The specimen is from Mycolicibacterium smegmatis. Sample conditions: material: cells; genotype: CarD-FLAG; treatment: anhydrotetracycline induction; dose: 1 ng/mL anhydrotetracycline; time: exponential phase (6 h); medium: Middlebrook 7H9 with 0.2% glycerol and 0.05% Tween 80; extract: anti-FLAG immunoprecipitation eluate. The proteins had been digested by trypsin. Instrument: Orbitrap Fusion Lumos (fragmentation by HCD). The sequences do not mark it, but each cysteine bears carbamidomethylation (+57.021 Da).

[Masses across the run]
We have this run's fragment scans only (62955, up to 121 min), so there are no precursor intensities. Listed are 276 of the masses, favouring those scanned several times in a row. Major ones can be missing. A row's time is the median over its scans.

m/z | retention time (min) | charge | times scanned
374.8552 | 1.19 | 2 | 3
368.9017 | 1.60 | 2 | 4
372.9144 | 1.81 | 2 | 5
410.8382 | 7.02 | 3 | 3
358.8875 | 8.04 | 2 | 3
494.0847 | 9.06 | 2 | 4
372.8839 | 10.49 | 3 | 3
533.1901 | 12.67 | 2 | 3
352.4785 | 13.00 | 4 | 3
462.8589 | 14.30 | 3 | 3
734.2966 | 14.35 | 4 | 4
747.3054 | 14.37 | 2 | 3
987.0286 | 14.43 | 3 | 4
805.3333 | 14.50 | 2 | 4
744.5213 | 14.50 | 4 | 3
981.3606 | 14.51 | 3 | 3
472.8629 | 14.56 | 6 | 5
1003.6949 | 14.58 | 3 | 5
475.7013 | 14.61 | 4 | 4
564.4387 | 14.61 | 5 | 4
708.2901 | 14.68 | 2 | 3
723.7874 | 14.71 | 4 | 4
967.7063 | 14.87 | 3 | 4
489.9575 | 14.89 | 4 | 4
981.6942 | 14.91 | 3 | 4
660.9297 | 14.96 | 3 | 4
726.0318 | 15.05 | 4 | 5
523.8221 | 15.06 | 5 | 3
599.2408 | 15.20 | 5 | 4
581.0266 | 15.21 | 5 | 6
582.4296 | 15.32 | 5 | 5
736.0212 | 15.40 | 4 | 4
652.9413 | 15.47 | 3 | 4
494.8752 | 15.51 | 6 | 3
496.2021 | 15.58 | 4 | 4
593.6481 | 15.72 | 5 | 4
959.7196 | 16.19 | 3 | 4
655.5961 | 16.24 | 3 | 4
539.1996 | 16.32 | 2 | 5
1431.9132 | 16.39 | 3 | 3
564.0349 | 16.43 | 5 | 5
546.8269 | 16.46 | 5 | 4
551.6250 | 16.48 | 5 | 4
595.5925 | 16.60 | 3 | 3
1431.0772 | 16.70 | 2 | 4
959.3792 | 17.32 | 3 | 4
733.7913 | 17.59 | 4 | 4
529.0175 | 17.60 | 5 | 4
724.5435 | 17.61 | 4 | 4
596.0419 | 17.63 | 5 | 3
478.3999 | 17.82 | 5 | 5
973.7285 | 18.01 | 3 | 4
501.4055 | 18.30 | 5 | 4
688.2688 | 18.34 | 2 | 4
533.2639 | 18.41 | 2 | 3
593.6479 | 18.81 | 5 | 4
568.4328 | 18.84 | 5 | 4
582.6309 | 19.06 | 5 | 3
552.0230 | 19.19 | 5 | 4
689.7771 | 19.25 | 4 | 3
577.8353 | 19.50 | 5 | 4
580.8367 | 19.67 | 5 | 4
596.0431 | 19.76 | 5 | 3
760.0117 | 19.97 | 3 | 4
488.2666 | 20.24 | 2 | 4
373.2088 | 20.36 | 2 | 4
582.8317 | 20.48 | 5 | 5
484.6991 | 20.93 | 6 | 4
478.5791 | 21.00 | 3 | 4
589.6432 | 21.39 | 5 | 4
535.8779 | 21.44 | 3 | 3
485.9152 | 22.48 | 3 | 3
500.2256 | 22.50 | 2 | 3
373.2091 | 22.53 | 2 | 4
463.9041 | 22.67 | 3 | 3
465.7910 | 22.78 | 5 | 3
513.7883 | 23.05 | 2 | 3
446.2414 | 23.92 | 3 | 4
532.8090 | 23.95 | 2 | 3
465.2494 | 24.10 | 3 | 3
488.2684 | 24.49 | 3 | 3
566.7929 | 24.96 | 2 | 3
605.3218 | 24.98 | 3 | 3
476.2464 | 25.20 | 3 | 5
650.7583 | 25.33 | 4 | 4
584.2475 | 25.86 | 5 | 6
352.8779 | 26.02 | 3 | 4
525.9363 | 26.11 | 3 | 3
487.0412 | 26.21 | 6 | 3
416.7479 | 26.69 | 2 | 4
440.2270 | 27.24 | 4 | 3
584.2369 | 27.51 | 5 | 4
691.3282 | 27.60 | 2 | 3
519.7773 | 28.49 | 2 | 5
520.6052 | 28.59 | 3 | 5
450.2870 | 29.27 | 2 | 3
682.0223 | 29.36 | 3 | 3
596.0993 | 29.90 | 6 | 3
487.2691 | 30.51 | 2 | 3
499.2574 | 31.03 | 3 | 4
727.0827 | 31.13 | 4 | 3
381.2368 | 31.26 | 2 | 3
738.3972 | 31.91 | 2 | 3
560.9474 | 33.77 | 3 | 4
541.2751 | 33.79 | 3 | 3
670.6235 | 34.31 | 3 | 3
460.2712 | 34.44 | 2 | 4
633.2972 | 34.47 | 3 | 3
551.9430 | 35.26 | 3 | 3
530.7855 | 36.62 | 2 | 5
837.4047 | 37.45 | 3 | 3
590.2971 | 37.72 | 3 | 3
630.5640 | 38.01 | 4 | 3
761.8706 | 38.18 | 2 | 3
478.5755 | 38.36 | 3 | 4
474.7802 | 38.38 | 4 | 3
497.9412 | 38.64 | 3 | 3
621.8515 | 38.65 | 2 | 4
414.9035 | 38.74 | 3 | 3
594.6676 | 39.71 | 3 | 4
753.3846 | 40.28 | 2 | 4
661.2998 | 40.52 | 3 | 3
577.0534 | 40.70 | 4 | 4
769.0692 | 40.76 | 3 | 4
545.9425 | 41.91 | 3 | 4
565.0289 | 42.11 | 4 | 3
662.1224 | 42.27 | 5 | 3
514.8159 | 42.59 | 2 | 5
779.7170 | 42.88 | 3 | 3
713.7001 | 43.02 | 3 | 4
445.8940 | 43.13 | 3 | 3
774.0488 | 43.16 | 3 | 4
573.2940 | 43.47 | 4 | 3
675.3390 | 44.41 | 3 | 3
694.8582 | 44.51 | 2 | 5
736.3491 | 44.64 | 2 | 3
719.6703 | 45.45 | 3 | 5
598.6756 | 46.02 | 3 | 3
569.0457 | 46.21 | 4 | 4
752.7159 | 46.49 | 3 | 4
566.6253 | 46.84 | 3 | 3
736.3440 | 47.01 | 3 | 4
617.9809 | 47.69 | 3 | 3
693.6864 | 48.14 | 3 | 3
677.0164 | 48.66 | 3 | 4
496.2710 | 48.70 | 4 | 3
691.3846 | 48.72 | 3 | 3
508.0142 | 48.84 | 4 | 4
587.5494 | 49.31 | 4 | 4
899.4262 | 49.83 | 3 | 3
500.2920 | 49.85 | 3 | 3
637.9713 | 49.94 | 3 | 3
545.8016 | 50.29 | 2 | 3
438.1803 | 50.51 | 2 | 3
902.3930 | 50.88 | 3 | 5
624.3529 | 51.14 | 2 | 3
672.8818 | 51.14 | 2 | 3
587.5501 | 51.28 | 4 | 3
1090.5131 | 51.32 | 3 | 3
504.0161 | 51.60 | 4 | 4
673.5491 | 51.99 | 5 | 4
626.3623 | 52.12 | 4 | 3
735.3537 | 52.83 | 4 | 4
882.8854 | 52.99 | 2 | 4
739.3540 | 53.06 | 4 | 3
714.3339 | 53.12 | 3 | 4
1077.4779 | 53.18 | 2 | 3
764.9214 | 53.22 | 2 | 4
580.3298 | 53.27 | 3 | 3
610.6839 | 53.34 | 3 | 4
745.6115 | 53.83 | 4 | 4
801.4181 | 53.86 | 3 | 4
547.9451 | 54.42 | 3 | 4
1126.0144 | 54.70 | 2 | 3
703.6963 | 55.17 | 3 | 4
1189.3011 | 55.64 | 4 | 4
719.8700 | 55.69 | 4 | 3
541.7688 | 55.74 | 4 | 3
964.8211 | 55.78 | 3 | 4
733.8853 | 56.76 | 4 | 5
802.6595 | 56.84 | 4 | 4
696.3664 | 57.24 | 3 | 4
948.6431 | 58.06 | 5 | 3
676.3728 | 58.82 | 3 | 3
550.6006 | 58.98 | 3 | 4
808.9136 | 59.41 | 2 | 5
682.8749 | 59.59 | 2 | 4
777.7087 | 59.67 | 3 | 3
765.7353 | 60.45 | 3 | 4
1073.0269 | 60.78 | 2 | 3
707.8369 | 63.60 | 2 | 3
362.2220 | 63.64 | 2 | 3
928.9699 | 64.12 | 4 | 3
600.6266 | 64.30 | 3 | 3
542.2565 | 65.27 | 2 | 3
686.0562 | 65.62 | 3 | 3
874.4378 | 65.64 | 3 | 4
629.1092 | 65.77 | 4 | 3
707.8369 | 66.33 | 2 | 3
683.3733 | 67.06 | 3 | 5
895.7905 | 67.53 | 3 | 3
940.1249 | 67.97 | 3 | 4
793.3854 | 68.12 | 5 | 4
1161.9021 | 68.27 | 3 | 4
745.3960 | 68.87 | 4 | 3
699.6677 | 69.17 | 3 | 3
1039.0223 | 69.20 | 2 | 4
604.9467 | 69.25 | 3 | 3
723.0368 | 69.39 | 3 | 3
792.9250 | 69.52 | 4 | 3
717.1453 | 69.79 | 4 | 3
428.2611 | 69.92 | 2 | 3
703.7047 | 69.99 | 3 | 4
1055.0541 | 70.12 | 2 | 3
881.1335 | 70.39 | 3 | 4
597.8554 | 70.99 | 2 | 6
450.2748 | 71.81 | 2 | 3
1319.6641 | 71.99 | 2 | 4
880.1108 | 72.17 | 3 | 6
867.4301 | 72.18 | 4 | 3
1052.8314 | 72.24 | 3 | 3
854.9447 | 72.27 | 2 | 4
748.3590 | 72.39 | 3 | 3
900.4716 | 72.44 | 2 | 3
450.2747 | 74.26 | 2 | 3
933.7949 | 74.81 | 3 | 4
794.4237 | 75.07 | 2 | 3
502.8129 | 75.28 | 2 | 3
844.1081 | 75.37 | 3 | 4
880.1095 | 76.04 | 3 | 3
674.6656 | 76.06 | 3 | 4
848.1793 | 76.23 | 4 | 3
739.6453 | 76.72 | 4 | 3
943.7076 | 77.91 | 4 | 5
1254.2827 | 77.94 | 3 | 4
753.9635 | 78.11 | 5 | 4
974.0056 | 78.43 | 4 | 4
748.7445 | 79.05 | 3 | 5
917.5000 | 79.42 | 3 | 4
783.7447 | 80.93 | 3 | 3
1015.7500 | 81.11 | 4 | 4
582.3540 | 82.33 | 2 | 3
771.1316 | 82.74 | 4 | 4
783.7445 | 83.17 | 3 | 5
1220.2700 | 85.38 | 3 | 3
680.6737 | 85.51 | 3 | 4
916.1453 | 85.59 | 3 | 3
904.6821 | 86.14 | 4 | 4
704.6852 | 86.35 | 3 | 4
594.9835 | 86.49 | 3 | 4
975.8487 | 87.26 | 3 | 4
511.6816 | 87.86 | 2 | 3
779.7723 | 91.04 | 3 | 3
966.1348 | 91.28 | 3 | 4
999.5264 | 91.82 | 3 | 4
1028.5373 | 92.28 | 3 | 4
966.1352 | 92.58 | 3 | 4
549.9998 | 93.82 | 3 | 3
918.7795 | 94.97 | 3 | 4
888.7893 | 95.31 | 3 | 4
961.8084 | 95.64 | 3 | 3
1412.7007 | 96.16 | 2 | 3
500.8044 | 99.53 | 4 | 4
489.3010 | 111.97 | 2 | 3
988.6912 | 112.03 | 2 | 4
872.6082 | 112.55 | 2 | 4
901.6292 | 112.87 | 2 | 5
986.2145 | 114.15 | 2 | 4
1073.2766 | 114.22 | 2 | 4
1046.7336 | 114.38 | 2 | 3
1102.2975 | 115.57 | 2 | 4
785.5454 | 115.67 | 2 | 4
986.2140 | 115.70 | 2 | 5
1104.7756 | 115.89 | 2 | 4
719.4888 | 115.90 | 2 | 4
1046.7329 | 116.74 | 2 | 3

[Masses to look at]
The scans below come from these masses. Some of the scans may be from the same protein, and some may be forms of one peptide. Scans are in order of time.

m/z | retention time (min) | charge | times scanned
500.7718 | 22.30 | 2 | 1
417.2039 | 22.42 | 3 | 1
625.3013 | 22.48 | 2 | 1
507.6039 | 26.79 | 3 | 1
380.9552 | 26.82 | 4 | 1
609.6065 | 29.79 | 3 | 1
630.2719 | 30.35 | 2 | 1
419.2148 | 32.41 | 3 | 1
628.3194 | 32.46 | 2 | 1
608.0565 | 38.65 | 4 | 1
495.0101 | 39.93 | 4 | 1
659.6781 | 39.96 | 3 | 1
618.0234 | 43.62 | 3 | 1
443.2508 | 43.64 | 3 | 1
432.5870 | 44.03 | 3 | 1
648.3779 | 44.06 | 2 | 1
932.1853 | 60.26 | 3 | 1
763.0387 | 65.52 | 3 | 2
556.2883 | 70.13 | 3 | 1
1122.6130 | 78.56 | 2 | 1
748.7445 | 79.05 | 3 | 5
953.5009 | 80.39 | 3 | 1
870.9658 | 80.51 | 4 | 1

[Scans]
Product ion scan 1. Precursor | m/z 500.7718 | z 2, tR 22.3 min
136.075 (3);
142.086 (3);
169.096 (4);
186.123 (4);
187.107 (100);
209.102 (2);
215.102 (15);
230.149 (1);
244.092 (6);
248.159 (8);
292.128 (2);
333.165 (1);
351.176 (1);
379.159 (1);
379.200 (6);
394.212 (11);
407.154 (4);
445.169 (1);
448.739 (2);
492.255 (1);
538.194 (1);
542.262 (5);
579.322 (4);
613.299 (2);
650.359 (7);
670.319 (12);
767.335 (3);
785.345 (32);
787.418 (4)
Interpretation: NVHASLFGR
Confidence in the match: fairly confident, 90%
Interpreted peaks:
394.212: y_7++
650.359: y_6+
579.322: y_5+
186.123: a_2+
787.418: y_7+
351.176: b_3+
333.165: b_3-H2O+
492.255: precursor-NH3++
Likely interfering peptide: DVDGAYMTK, charge 2, m/z 500.23; its peaks: b_2+ 215.102, y_2+ 248.159, y_3+ 379.200, y_4+ 542.262, y_5+ 613.299, y_6+ 670.319, y_7+ 785.345

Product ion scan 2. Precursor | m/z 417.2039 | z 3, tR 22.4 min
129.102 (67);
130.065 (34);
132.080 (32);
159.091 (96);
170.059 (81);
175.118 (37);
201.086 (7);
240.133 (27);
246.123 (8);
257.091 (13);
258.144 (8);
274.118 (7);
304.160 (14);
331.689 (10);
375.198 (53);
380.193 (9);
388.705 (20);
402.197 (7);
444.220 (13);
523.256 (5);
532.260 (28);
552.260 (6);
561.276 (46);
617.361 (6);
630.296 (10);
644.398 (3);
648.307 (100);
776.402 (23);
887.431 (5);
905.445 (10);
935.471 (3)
Interpretation: WSAEKSWAER
Confidence in the match: confident, 99%
Interpreted peaks:
648.307: y_5+
159.091: imm W
375.198: y_3+
561.276: y_4+
175.118: y_1+
532.260: y_9++
240.133: int EK-H2O
776.402: y_6+
388.705: y_6++
304.160: y_2+
444.220: y_7-H2O++
905.445: y_7+
630.296: y_5-H2O+
380.193: y_6-NH3++
246.123: a_2+
258.144: int EK
201.086: int AE
274.118: b_2+
887.431: y_7-H2O+
523.256: y_9-H2O++

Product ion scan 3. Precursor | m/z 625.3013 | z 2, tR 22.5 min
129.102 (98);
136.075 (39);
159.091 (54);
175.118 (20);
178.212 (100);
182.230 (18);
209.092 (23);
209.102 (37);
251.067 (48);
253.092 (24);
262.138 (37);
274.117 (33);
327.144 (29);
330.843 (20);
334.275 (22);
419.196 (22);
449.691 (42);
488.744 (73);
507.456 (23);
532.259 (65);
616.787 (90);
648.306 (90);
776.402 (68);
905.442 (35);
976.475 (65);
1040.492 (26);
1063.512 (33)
Same neutral mass as scan 2, in a different charge state and at about the same time. Shared peaks include that scan's b_2+, y_1+, y_5+, y_6+, y_7+ and y_9++.
Interpretation: WSAEKSWAER
Confidence in the match: confident, 99%
Interpreted peaks:
616.787: precursor-NH3++
648.306: y_5+
488.744: y_8++
776.402: y_6+
976.475: y_8+
532.259: y_9++
159.091: imm W
905.442: y_7+
1063.512: y_9+
274.117: b_2+
327.144: b_3-H2O+
175.118: y_1+

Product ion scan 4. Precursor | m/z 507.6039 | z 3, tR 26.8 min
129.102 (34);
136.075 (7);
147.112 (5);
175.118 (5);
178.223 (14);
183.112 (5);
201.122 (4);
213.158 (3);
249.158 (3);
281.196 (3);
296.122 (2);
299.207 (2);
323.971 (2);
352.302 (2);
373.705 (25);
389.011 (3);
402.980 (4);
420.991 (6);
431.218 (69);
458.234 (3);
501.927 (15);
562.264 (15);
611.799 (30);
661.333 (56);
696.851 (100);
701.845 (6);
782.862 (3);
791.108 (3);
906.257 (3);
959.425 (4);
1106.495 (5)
Interpretation: KAVVFDDRWASAR
Confidence in the match: confident, 99%
Interpreted peaks:
696.851: y_12++
431.218: y_7++
661.333: y_11++
611.799: y_10++
373.705: y_6++
501.927: precursor-NH3+++
562.264: y_9++
175.118: y_1+
183.112: b_2-NH3+
1106.495: y_9-NH3+
959.425: y_8-NH3+
281.196: b_3-H2O+
299.207: b_3+

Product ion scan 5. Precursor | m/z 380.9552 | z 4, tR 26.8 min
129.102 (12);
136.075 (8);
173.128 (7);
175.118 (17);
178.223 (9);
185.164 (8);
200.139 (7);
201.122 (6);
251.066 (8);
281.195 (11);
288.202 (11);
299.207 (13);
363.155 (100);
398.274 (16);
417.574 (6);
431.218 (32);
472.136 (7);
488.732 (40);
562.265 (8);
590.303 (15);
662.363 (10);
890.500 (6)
The same neutral mass as scan 4, in a different charge state and at about the same time. Recurring here: scan 4's b_3+, y_1+, y_7++ and y_9++.
Interpretation: KAVVFDDRWASAR
Confidence in the match: confident, 99%
Interpreted peaks:
488.732: y_8++
431.218: y_7++
175.118: y_1+
398.274: b_4+
590.303: y_5+
299.207: b_3+
281.195: b_3-H2O+
562.265: y_9++
200.139: b_2+

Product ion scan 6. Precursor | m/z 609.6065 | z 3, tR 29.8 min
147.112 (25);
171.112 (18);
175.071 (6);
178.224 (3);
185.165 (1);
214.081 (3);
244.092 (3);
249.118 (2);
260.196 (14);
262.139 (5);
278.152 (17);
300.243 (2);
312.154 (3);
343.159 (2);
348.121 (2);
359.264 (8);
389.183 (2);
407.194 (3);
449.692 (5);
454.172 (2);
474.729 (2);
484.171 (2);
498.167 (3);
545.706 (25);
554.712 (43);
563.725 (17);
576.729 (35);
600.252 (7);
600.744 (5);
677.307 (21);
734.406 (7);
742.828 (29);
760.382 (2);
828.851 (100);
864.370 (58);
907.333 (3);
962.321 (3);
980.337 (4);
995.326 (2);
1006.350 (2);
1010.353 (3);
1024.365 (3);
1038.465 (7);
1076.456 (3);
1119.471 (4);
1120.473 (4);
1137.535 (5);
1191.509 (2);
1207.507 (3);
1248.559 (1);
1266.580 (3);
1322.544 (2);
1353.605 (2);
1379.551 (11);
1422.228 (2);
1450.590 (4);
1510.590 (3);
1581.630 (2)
Interpretation: VAGDMSEVGSRAEMEMK
Confidence in the match: confident, 99%
Interpreted peaks:
828.851: y_15++
864.370: y_16++
742.828: y_13++
147.112: y_1+
677.307: y_12++
171.112: b_2+
278.152: y_2+
1038.465: y_9+
1137.535: y_10+
407.194: y_3+
1266.580: y_11+
244.092: int AGD
389.183: y_3-H2O+
1353.605: y_12+
343.159: b_4+
348.121: int MSE
1248.559: y_11-H2O+

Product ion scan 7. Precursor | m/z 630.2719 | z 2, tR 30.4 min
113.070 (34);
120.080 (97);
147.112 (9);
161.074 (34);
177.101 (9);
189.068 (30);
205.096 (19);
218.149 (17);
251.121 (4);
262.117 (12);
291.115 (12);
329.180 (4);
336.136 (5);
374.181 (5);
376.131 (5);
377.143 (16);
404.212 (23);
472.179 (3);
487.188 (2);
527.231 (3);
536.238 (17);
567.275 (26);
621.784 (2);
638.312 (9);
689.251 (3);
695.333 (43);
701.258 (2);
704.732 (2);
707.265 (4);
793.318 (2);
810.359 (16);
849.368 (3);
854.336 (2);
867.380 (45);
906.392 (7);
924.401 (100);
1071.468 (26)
Interpretation: GMFGGDGAYGEAK
Confidence in the match: confident, 99%
Interpreted peaks:
924.401: y_10+
120.080: imm F
867.380: y_9+
695.333: y_7+
161.074: a_2+
189.068: b_2+
1071.468: y_11+
567.275: y_5+
404.212: y_4+
205.096: int FG
536.238: y_11++
218.149: y_2+
377.143: int FGGD
810.359: y_8+
262.117: int FGG
147.112: y_1+
638.312: y_6+
177.101: int FG-CO
906.392: y_10-H2O+
336.136: b_3+
329.180: y_3-H2O+
527.231: y_11-H2O++
849.368: y_9-H2O+

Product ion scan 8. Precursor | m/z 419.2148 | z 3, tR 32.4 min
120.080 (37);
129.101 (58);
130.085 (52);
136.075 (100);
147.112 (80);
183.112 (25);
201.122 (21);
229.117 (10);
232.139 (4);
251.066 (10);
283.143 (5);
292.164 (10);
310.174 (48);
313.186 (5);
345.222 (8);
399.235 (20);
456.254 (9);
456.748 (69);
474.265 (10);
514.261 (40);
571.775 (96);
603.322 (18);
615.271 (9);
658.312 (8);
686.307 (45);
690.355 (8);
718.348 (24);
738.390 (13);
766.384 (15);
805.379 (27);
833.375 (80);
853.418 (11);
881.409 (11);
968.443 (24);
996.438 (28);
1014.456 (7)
Interpretation: LDDDRLAFYK
Confidence in the match: confident, 99%
Interpreted peaks:
136.075: imm Y
571.775: y_9++
147.112: y_1+
456.748: y_7++
129.101: y_1-H2O+
130.085: y_1-NH3+
310.174: y_2+
514.261: y_8++
120.080: imm F
201.122: a_2+
399.235: y_6++
229.117: b_2+
292.164: y_2-H2O+
456.254: int DRLA
615.271: b_5+

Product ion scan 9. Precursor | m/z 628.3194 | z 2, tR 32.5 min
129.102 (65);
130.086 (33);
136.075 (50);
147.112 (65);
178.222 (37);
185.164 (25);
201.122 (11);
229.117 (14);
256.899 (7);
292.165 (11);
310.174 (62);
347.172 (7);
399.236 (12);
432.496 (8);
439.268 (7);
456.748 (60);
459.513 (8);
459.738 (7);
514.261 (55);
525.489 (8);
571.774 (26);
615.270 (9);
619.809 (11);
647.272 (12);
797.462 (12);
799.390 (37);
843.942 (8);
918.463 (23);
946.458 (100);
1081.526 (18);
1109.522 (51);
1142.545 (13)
Same neutral mass as scan 8, at another charge and at about the same time. Recurring here: that scan's b_2+, b_5+, y_1+, y_2+, y_6++, y_7++, y_8++ and y_9++.
Interpretation: LDDDRLAFYK
Confidence in the match: confident, 99%
Interpreted peaks:
946.458: b_8+
147.112: y_1+
129.102: y_1-H2O+
310.174: y_2+
456.748: y_7++
514.261: y_8++
1109.522: b_9+
136.075: imm Y
799.390: b_7+
130.086: y_1-NH3+
571.774: y_9++
918.463: a_8+
1081.526: a_9+
229.117: b_2+
1142.545: y_9+
399.236: y_6++
797.462: y_6+
201.122: a_2+
619.809: precursor-NH3++
292.165: y_2-H2O+
615.270: b_5+

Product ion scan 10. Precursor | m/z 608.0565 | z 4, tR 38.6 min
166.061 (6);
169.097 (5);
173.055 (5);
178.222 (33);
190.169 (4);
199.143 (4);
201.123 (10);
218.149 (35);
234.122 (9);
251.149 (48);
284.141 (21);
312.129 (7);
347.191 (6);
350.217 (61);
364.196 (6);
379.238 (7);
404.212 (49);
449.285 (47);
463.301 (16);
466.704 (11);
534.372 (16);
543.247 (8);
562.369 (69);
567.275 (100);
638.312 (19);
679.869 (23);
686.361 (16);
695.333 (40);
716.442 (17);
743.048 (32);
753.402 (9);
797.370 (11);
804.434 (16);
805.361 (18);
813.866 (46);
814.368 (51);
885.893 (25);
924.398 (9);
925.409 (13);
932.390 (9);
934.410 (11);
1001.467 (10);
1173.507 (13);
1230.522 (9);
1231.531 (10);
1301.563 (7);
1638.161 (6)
Against scan 7, the neutral mass is about 1169.67 Da heavier. Shared peaks include that scan's y_2+, y_4+, y_5+, y_6+, y_7+ and y_10+.
Interpretation: LHVVLPGSPNRGMFGGDGAYGEAK
Confidence in the match: confident, 99%
Interpreted peaks:
567.275: y_5+
562.369: b_5+
350.217: b_3+
814.368: y_16++ 13C
404.212: y_4+
251.149: b_2+
449.285: b_4+
813.866: y_16++
695.333: y_7+
218.149: y_2+
885.893: y_18++
679.869: b_13++
284.141: y_5++
638.312: y_6+
716.442: b_7+
534.372: a_5+
925.409: y_19-H2O++
201.123: y_2-NH3+
753.402: b_14++
924.398: y_10+
347.191: y_3+
173.055: int GD
199.143: int VV

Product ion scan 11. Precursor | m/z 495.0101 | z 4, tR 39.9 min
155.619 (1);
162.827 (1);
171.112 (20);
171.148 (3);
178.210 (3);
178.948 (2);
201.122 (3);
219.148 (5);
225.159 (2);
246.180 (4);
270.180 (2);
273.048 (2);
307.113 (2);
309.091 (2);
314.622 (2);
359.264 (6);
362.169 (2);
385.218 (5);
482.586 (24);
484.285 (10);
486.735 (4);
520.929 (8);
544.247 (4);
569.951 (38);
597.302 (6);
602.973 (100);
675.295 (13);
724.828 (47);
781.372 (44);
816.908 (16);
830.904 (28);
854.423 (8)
Interpretation: AVVFDDRWASAREDLVK
Confidence in the match: fairly confident, 90%
Interpreted peaks:
602.973: y_15+++
569.951: y_14+++
482.586: y_12+++
171.112: b_2+
854.423: y_14++
520.929: y_13+++
359.264: y_3+
486.735: b_8-NH3++
246.180: y_2+
362.169: int VFD
270.180: b_3+

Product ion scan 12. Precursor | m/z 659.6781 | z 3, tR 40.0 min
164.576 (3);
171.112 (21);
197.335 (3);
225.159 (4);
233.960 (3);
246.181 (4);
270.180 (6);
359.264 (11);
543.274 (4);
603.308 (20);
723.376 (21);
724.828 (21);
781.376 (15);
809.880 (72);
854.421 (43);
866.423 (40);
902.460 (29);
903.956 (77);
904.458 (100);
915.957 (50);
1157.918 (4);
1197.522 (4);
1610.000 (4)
Same neutral mass as scan 11, at another charge and at about the same time. The peaks in common include scan 11's b_2+, b_3+, y_2+, y_3+ and y_14++.
Interpretation: AVVFDDRWASAREDLVK
Confidence in the match: fairly confident, 90%
Interpreted peaks:
904.458: y_15++ 13C
903.956: y_15++
809.880: b_14++
915.957: b_16++
854.421: y_14++
866.423: b_15++
171.112: b_2+
723.376: y_12++
359.264: y_3+
270.180: b_3+
246.181: y_2+

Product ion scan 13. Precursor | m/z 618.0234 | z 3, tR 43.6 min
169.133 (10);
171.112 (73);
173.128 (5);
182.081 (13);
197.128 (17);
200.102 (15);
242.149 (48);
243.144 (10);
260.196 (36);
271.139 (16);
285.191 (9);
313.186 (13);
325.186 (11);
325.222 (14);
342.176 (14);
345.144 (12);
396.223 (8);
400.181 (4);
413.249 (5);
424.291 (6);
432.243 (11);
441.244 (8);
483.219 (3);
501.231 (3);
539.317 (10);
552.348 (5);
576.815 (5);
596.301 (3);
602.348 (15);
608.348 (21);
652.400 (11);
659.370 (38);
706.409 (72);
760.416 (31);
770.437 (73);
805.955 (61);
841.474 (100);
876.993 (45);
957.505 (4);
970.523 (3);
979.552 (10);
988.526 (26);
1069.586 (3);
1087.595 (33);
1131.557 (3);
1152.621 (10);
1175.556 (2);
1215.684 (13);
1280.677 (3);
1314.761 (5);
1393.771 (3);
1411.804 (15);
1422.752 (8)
Interpretation: VAAAGAPVKVDLTGGLGDIK
Confidence in the match: confident, 99%
Interpreted peaks:
841.474: y_18++
171.112: b_2+
770.437: y_16++
706.409: y_14++
805.955: y_17++
242.149: b_3+
876.993: y_19++
659.370: y_7+
260.196: y_2+
1087.595: y_11+
760.416: y_8+
988.526: y_10+
608.348: y_12++
197.128: int PV
271.139: int AAAG
1411.804: y_14+
602.348: y_6+
200.102: int AAG
325.222: int PVK
313.186: b_4+
1215.684: y_12+
325.186: int GAPV
652.400: int PVKVDL
432.243: y_4+
979.552: b_11+
169.133: int PV-CO
539.317: int PVKVD
285.191: a_4+
441.244: b_6+
424.291: int PVKV
413.249: a_6+
1314.761: y_13+
970.523: y_10-H2O+
1069.586: y_11-H2O+

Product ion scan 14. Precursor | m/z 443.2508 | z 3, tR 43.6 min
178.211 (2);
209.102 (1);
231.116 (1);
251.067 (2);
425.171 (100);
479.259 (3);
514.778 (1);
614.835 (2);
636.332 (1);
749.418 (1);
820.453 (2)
Interpretation: VSLAHALIGW[+31.9898]TK
Confidence in the match: doubtful, 35%
Interpreted peaks:
479.259: y_8++
614.835: y_11++
820.453: y_7+
636.332: y_5+
514.778: y_9++
749.418: y_6+

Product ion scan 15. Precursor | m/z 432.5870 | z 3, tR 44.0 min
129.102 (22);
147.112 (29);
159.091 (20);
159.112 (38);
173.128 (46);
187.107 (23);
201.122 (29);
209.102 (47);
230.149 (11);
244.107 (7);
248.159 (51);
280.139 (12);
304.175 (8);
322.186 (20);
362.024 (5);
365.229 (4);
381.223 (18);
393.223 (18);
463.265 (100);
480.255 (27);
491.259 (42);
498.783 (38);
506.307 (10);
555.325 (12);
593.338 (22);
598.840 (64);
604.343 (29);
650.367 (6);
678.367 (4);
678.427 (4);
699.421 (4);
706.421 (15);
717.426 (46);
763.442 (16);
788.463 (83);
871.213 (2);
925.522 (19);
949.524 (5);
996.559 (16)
Interpretation: VSLAHALIGWTK
Confidence in the match: confident, 99%
Interpreted peaks:
463.265: y_8++
788.463: y_7+
598.840: y_11++
248.159: y_2+
209.102: int AH
717.426: y_6+
173.128: int SL-CO
491.259: y_4+
498.783: y_9++
159.112: a_2+
147.112: y_1+
201.122: int SL
604.343: y_5+
187.107: b_2+
129.102: y_1-H2O+
159.091: imm W
322.186: int LAH
925.522: y_8+
393.223: int LAHA
996.559: y_9+
280.139: int AHA
555.325: y_10++
230.149: y_2-H2O+
244.107: int GW
699.421: y_6-H2O+

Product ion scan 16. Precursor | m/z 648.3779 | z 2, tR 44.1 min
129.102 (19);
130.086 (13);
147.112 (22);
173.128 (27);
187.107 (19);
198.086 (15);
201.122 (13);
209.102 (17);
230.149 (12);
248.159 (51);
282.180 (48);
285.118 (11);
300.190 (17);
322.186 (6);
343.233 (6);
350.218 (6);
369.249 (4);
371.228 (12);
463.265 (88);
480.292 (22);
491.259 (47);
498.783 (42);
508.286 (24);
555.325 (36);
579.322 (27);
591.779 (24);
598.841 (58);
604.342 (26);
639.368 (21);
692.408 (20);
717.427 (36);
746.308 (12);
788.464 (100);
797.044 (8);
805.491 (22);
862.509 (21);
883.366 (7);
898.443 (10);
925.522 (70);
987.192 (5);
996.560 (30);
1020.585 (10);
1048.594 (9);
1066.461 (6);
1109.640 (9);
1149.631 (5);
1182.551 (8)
The same neutral mass as scan 15, at another charge and at about the same time. The peaks in common include scan 15's y_6+, y_7+, y_8+, y_8++, y_9+, y_9++, y_10++ and y_11++.
Interpretation: VSLAHALIGWTK
Confidence in the match: confident, 99%
Interpreted peaks:
788.464: y_7+
463.265: y_8++
925.522: y_8+
598.841: y_11++
248.159: y_2+
282.180: b_3-H2O+
491.259: y_4+
498.783: y_9++
717.427: y_6+
555.325: y_10++
996.560: y_9+
173.128: int SL-CO
579.322: b_6+
604.342: y_5+
508.286: b_5+
805.491: b_8+
480.292: a_5+
147.112: y_1+
862.509: b_9+
639.368: precursor-H2O++
692.408: b_7+
187.107: b_2+
129.102: y_1-H2O+
300.190: b_3+
209.102: int AH
201.122: int SL
130.086: y_1-NH3+
230.149: y_2-H2O+
371.228: b_4+
1048.594: b_10+
1109.640: y_10+
322.186: int LAH
343.233: a_4+
1149.631: b_11+

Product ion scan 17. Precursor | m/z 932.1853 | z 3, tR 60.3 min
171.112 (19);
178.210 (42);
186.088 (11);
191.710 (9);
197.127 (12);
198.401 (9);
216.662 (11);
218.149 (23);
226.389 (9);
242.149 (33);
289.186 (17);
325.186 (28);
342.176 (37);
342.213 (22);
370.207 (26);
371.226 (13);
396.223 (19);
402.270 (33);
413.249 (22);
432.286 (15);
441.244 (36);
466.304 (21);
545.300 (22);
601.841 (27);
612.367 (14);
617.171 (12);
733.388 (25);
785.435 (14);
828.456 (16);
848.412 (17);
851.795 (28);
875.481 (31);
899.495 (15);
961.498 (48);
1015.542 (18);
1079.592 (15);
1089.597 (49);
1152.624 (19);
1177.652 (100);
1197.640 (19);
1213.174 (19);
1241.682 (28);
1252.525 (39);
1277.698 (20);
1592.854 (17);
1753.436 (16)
Relative to scan 13, this peptide measures about 942.49 Da heavier. Recurring here: that scan's b_2+, b_3+ and b_6+. Shifted by that mass, divided by the ion's charge: scan 13's y_12++ to 1079.592 (y_21++ here), y_14++ to 1177.652 (y_23++ here), y_16++ to 1241.682 (y_25++ here).
Interpretation: VAAAGAPVKVDLTGGLGDIKIDMAELAAK
Confidence in the match: confident, 99%
Interpreted peaks:
1177.652: y_23++
1089.597: y_10+
961.498: y_9+
441.244: b_6+
402.270: y_4+
242.149: b_3+
875.481: y_27+++
1241.682: y_25++
325.186: int GAPV
851.795: y_26+++
601.841: y_11++
370.207: b_5+
733.388: y_7+
218.149: y_2+
413.249: a_6+
545.300: y_10++
342.213: a_5+
171.112: b_2+
1213.174: y_24++
1015.542: y_20++
1592.854: b_18+
289.186: y_3+
848.412: y_8+
899.495: y_18-H2O++
1079.592: y_21++
197.127: int PV

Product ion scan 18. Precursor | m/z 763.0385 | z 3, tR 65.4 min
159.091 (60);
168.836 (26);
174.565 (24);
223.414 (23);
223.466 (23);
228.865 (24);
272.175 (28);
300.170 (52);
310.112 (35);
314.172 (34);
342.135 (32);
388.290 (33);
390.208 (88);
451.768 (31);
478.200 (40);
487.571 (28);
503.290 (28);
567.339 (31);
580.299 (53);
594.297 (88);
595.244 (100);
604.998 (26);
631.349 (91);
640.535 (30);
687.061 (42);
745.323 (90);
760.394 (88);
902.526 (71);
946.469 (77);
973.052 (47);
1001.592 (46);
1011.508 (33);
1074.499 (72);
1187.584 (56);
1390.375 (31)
Interpretation: LWLAEEGDIDAQWEQLSQR
Confidence in the match: fairly confident, 90%
Interpreted peaks:
631.349: y_5+
760.394: y_6+
390.208: y_3+
946.469: y_7+
159.091: imm W
300.170: b_2+
314.172: int LAE
272.175: a_2+
503.290: y_4+

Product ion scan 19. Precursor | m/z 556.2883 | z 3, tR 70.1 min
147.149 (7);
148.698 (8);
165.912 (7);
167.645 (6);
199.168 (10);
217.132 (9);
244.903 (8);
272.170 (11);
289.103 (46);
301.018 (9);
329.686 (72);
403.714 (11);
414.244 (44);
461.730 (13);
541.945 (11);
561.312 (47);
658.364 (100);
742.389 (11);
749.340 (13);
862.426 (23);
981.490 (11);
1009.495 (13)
Interpretation: DAQTPTLLFPFAAPR + a sodium ion in place of a proton (+21.982 Da) (site open)
Confidence in the match: tentative, 40%
Interpreted peaks:
658.364: y_6+
329.686: y_6++
561.312: y_5+
414.244: y_4+
862.426: b_8+
749.340: b_7+
1009.495: b_9+
272.170: y_2+

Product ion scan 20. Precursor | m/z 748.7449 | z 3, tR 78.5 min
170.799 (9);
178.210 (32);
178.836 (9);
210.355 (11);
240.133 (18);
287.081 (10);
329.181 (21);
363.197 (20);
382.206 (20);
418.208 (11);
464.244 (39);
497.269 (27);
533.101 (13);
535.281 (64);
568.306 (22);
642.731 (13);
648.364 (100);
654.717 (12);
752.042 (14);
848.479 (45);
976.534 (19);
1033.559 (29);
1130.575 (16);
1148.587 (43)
Interpretation: GSIAASVVGQLLDGGATVIATTSR
Confidence in the match: fairly confident, 90%
Interpreted peaks:
648.364: y_6+
535.281: y_5+
848.479: y_8+
1148.587: y_12+
464.244: y_4+
1033.559: y_11+
568.306: b_7-H2O+
329.181: b_4+
363.197: y_3+
382.206: b_5-H2O+
976.534: y_10+
240.133: b_3-H2O+
1130.575: y_12-H2O+

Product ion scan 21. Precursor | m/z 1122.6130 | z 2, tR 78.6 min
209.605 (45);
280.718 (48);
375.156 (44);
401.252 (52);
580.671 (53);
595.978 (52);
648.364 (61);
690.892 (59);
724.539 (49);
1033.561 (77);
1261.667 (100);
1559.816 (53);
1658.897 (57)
Interpretation: GSIAASVVGQLLDGGATVIATTSR
Confidence in the match: tentative, 60%
Interpreted peaks:
1261.667: y_13+
1033.561: y_11+
648.364: y_6+
1658.897: y_17+
1559.816: y_16+

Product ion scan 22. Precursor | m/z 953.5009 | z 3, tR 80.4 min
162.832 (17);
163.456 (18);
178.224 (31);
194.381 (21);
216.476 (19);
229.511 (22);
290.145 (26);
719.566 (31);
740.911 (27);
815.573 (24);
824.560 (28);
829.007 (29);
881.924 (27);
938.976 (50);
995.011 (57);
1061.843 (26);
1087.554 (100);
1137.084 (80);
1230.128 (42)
Interpretation: GSIAASVVGQLLDGGATVIATTSRLDDDR
Confidence in the match: tentative, 60%
Interpreted peaks:
1087.554: y_21++
1137.084: y_22++
995.011: y_19++
1230.128: y_24++
881.924: y_17++
290.145: y_2+

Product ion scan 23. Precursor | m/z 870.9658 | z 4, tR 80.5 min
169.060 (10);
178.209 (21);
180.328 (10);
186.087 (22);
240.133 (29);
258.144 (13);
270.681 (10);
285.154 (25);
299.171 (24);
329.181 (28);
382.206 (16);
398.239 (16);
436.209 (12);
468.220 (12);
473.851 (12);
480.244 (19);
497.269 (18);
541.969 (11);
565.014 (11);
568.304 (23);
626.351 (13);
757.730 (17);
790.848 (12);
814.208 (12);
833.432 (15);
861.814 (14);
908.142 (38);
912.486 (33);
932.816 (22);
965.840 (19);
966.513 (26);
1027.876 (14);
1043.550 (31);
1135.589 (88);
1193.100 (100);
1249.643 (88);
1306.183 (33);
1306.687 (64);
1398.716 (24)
Interpretation: GSIAASVVGQLLDGGATVIATTSRLDDDRLAFYK
Confidence in the match: fairly confident, 90%
Interpreted peaks:
1193.100: y_22++
1135.589: y_21++
1249.643: y_23++
1306.687: y_24++ 13C
912.486: y_7+
1306.183: y_24++
240.133: b_3-H2O+
329.181: b_4+
966.513: b_11-NH3+
285.154: int VGQ
1398.716: y_26++
299.171: int GQL
568.304: b_7-H2O+
186.087: int GQ
932.816: y_26+++
965.840: y_27+++
398.239: int VGQL
382.206: b_5-H2O+
833.432: y_23+++
1027.876: y_29+++
258.144: b_3+

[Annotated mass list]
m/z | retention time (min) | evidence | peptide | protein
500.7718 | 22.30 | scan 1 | NVHASLFGR | Fatty acid synthase (I7GCU8)
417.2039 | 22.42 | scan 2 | WSAEKSWAER | Fatty acid synthase (I7GCU8)
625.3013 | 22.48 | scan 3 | WSAEKSWAER | Fatty acid synthase (I7GCU8)
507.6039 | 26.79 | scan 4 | KAVVFDDRWASAR | Fatty acid synthase (I7GCU8)
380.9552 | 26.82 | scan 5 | KAVVFDDRWASAR | Fatty acid synthase (I7GCU8)
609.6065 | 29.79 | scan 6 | VAGDMSEVGSRAEMEMK | Fatty acid synthase (I7GCU8)
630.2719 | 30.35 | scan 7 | GMFGGDGAYGEAK | Fatty acid synthase (I7GCU8)
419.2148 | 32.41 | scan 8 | LDDDRLAFYK | Fatty acid synthase (I7GCU8)
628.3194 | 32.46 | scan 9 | LDDDRLAFYK | Fatty acid synthase (I7GCU8)
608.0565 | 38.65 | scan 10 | LHVVLPGSPNRGMFGGDGAYGEAK | Fatty acid synthase (I7GCU8)
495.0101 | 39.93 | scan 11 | AVVFDDRWASAREDLVK | Fatty acid synthase (I7GCU8)
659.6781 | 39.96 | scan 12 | AVVFDDRWASAREDLVK | Fatty acid synthase (I7GCU8)
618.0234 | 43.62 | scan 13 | VAAAGAPVKVDLTGGLGDIK | Fatty acid synthase (I7GCU8)
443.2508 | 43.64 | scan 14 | VSLAHALIGW[+31.9898]TK (only a guess) | Fatty acid synthase (I7GCU8), if the peptide is right
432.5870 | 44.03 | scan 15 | VSLAHALIGWTK | Fatty acid synthase (I7GCU8)
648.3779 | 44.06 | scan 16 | VSLAHALIGWTK | Fatty acid synthase (I7GCU8)
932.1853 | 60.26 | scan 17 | VAAAGAPVKVDLTGGLGDIKIDMAELAAK | Fatty acid synthase (I7GCU8)
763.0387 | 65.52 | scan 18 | LWLAEEGDIDAQWEQLSQR | Fatty acid synthase (I7GCU8)
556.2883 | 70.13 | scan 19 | DAQTPTLLFPFAAPR + a sodium ion in place of a proton (+21.982 Da) (site open) (only a guess) | Fatty acid synthase (I7GCU8), if the peptide is right
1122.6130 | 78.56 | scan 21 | GSIAASVVGQLLDGGATVIATTSR (uncertain) | Fatty acid synthase (I7GCU8), if the peptide is right
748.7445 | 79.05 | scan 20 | GSIAASVVGQLLDGGATVIATTSR | Fatty acid synthase (I7GCU8)
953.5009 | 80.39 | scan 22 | GSIAASVVGQLLDGGATVIATTSRLDDDR (uncertain) | Fatty acid synthase (I7GCU8), if the peptide is right
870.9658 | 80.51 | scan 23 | GSIAASVVGQLLDGGATVIATTSRLDDDRLAFYK | Fatty acid synthase (I7GCU8)

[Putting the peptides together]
- Scans 1, 2, 3, 4, 5, 6, 7, 8, 9, 10, 11, 12, 13, 15, 16, 17, 18, 20 and 23: 14 peptides of Fatty acid synthase (MSMEI_4637, I7GCU8). These scans cover residues 2052-2088, 2113-2121, 2147-2180, 2245-2261, 2287-2310, 2320-2341 and 2383-2411 of its 3089 residues. Scans 14, 19, 21 and 22 may belong here too.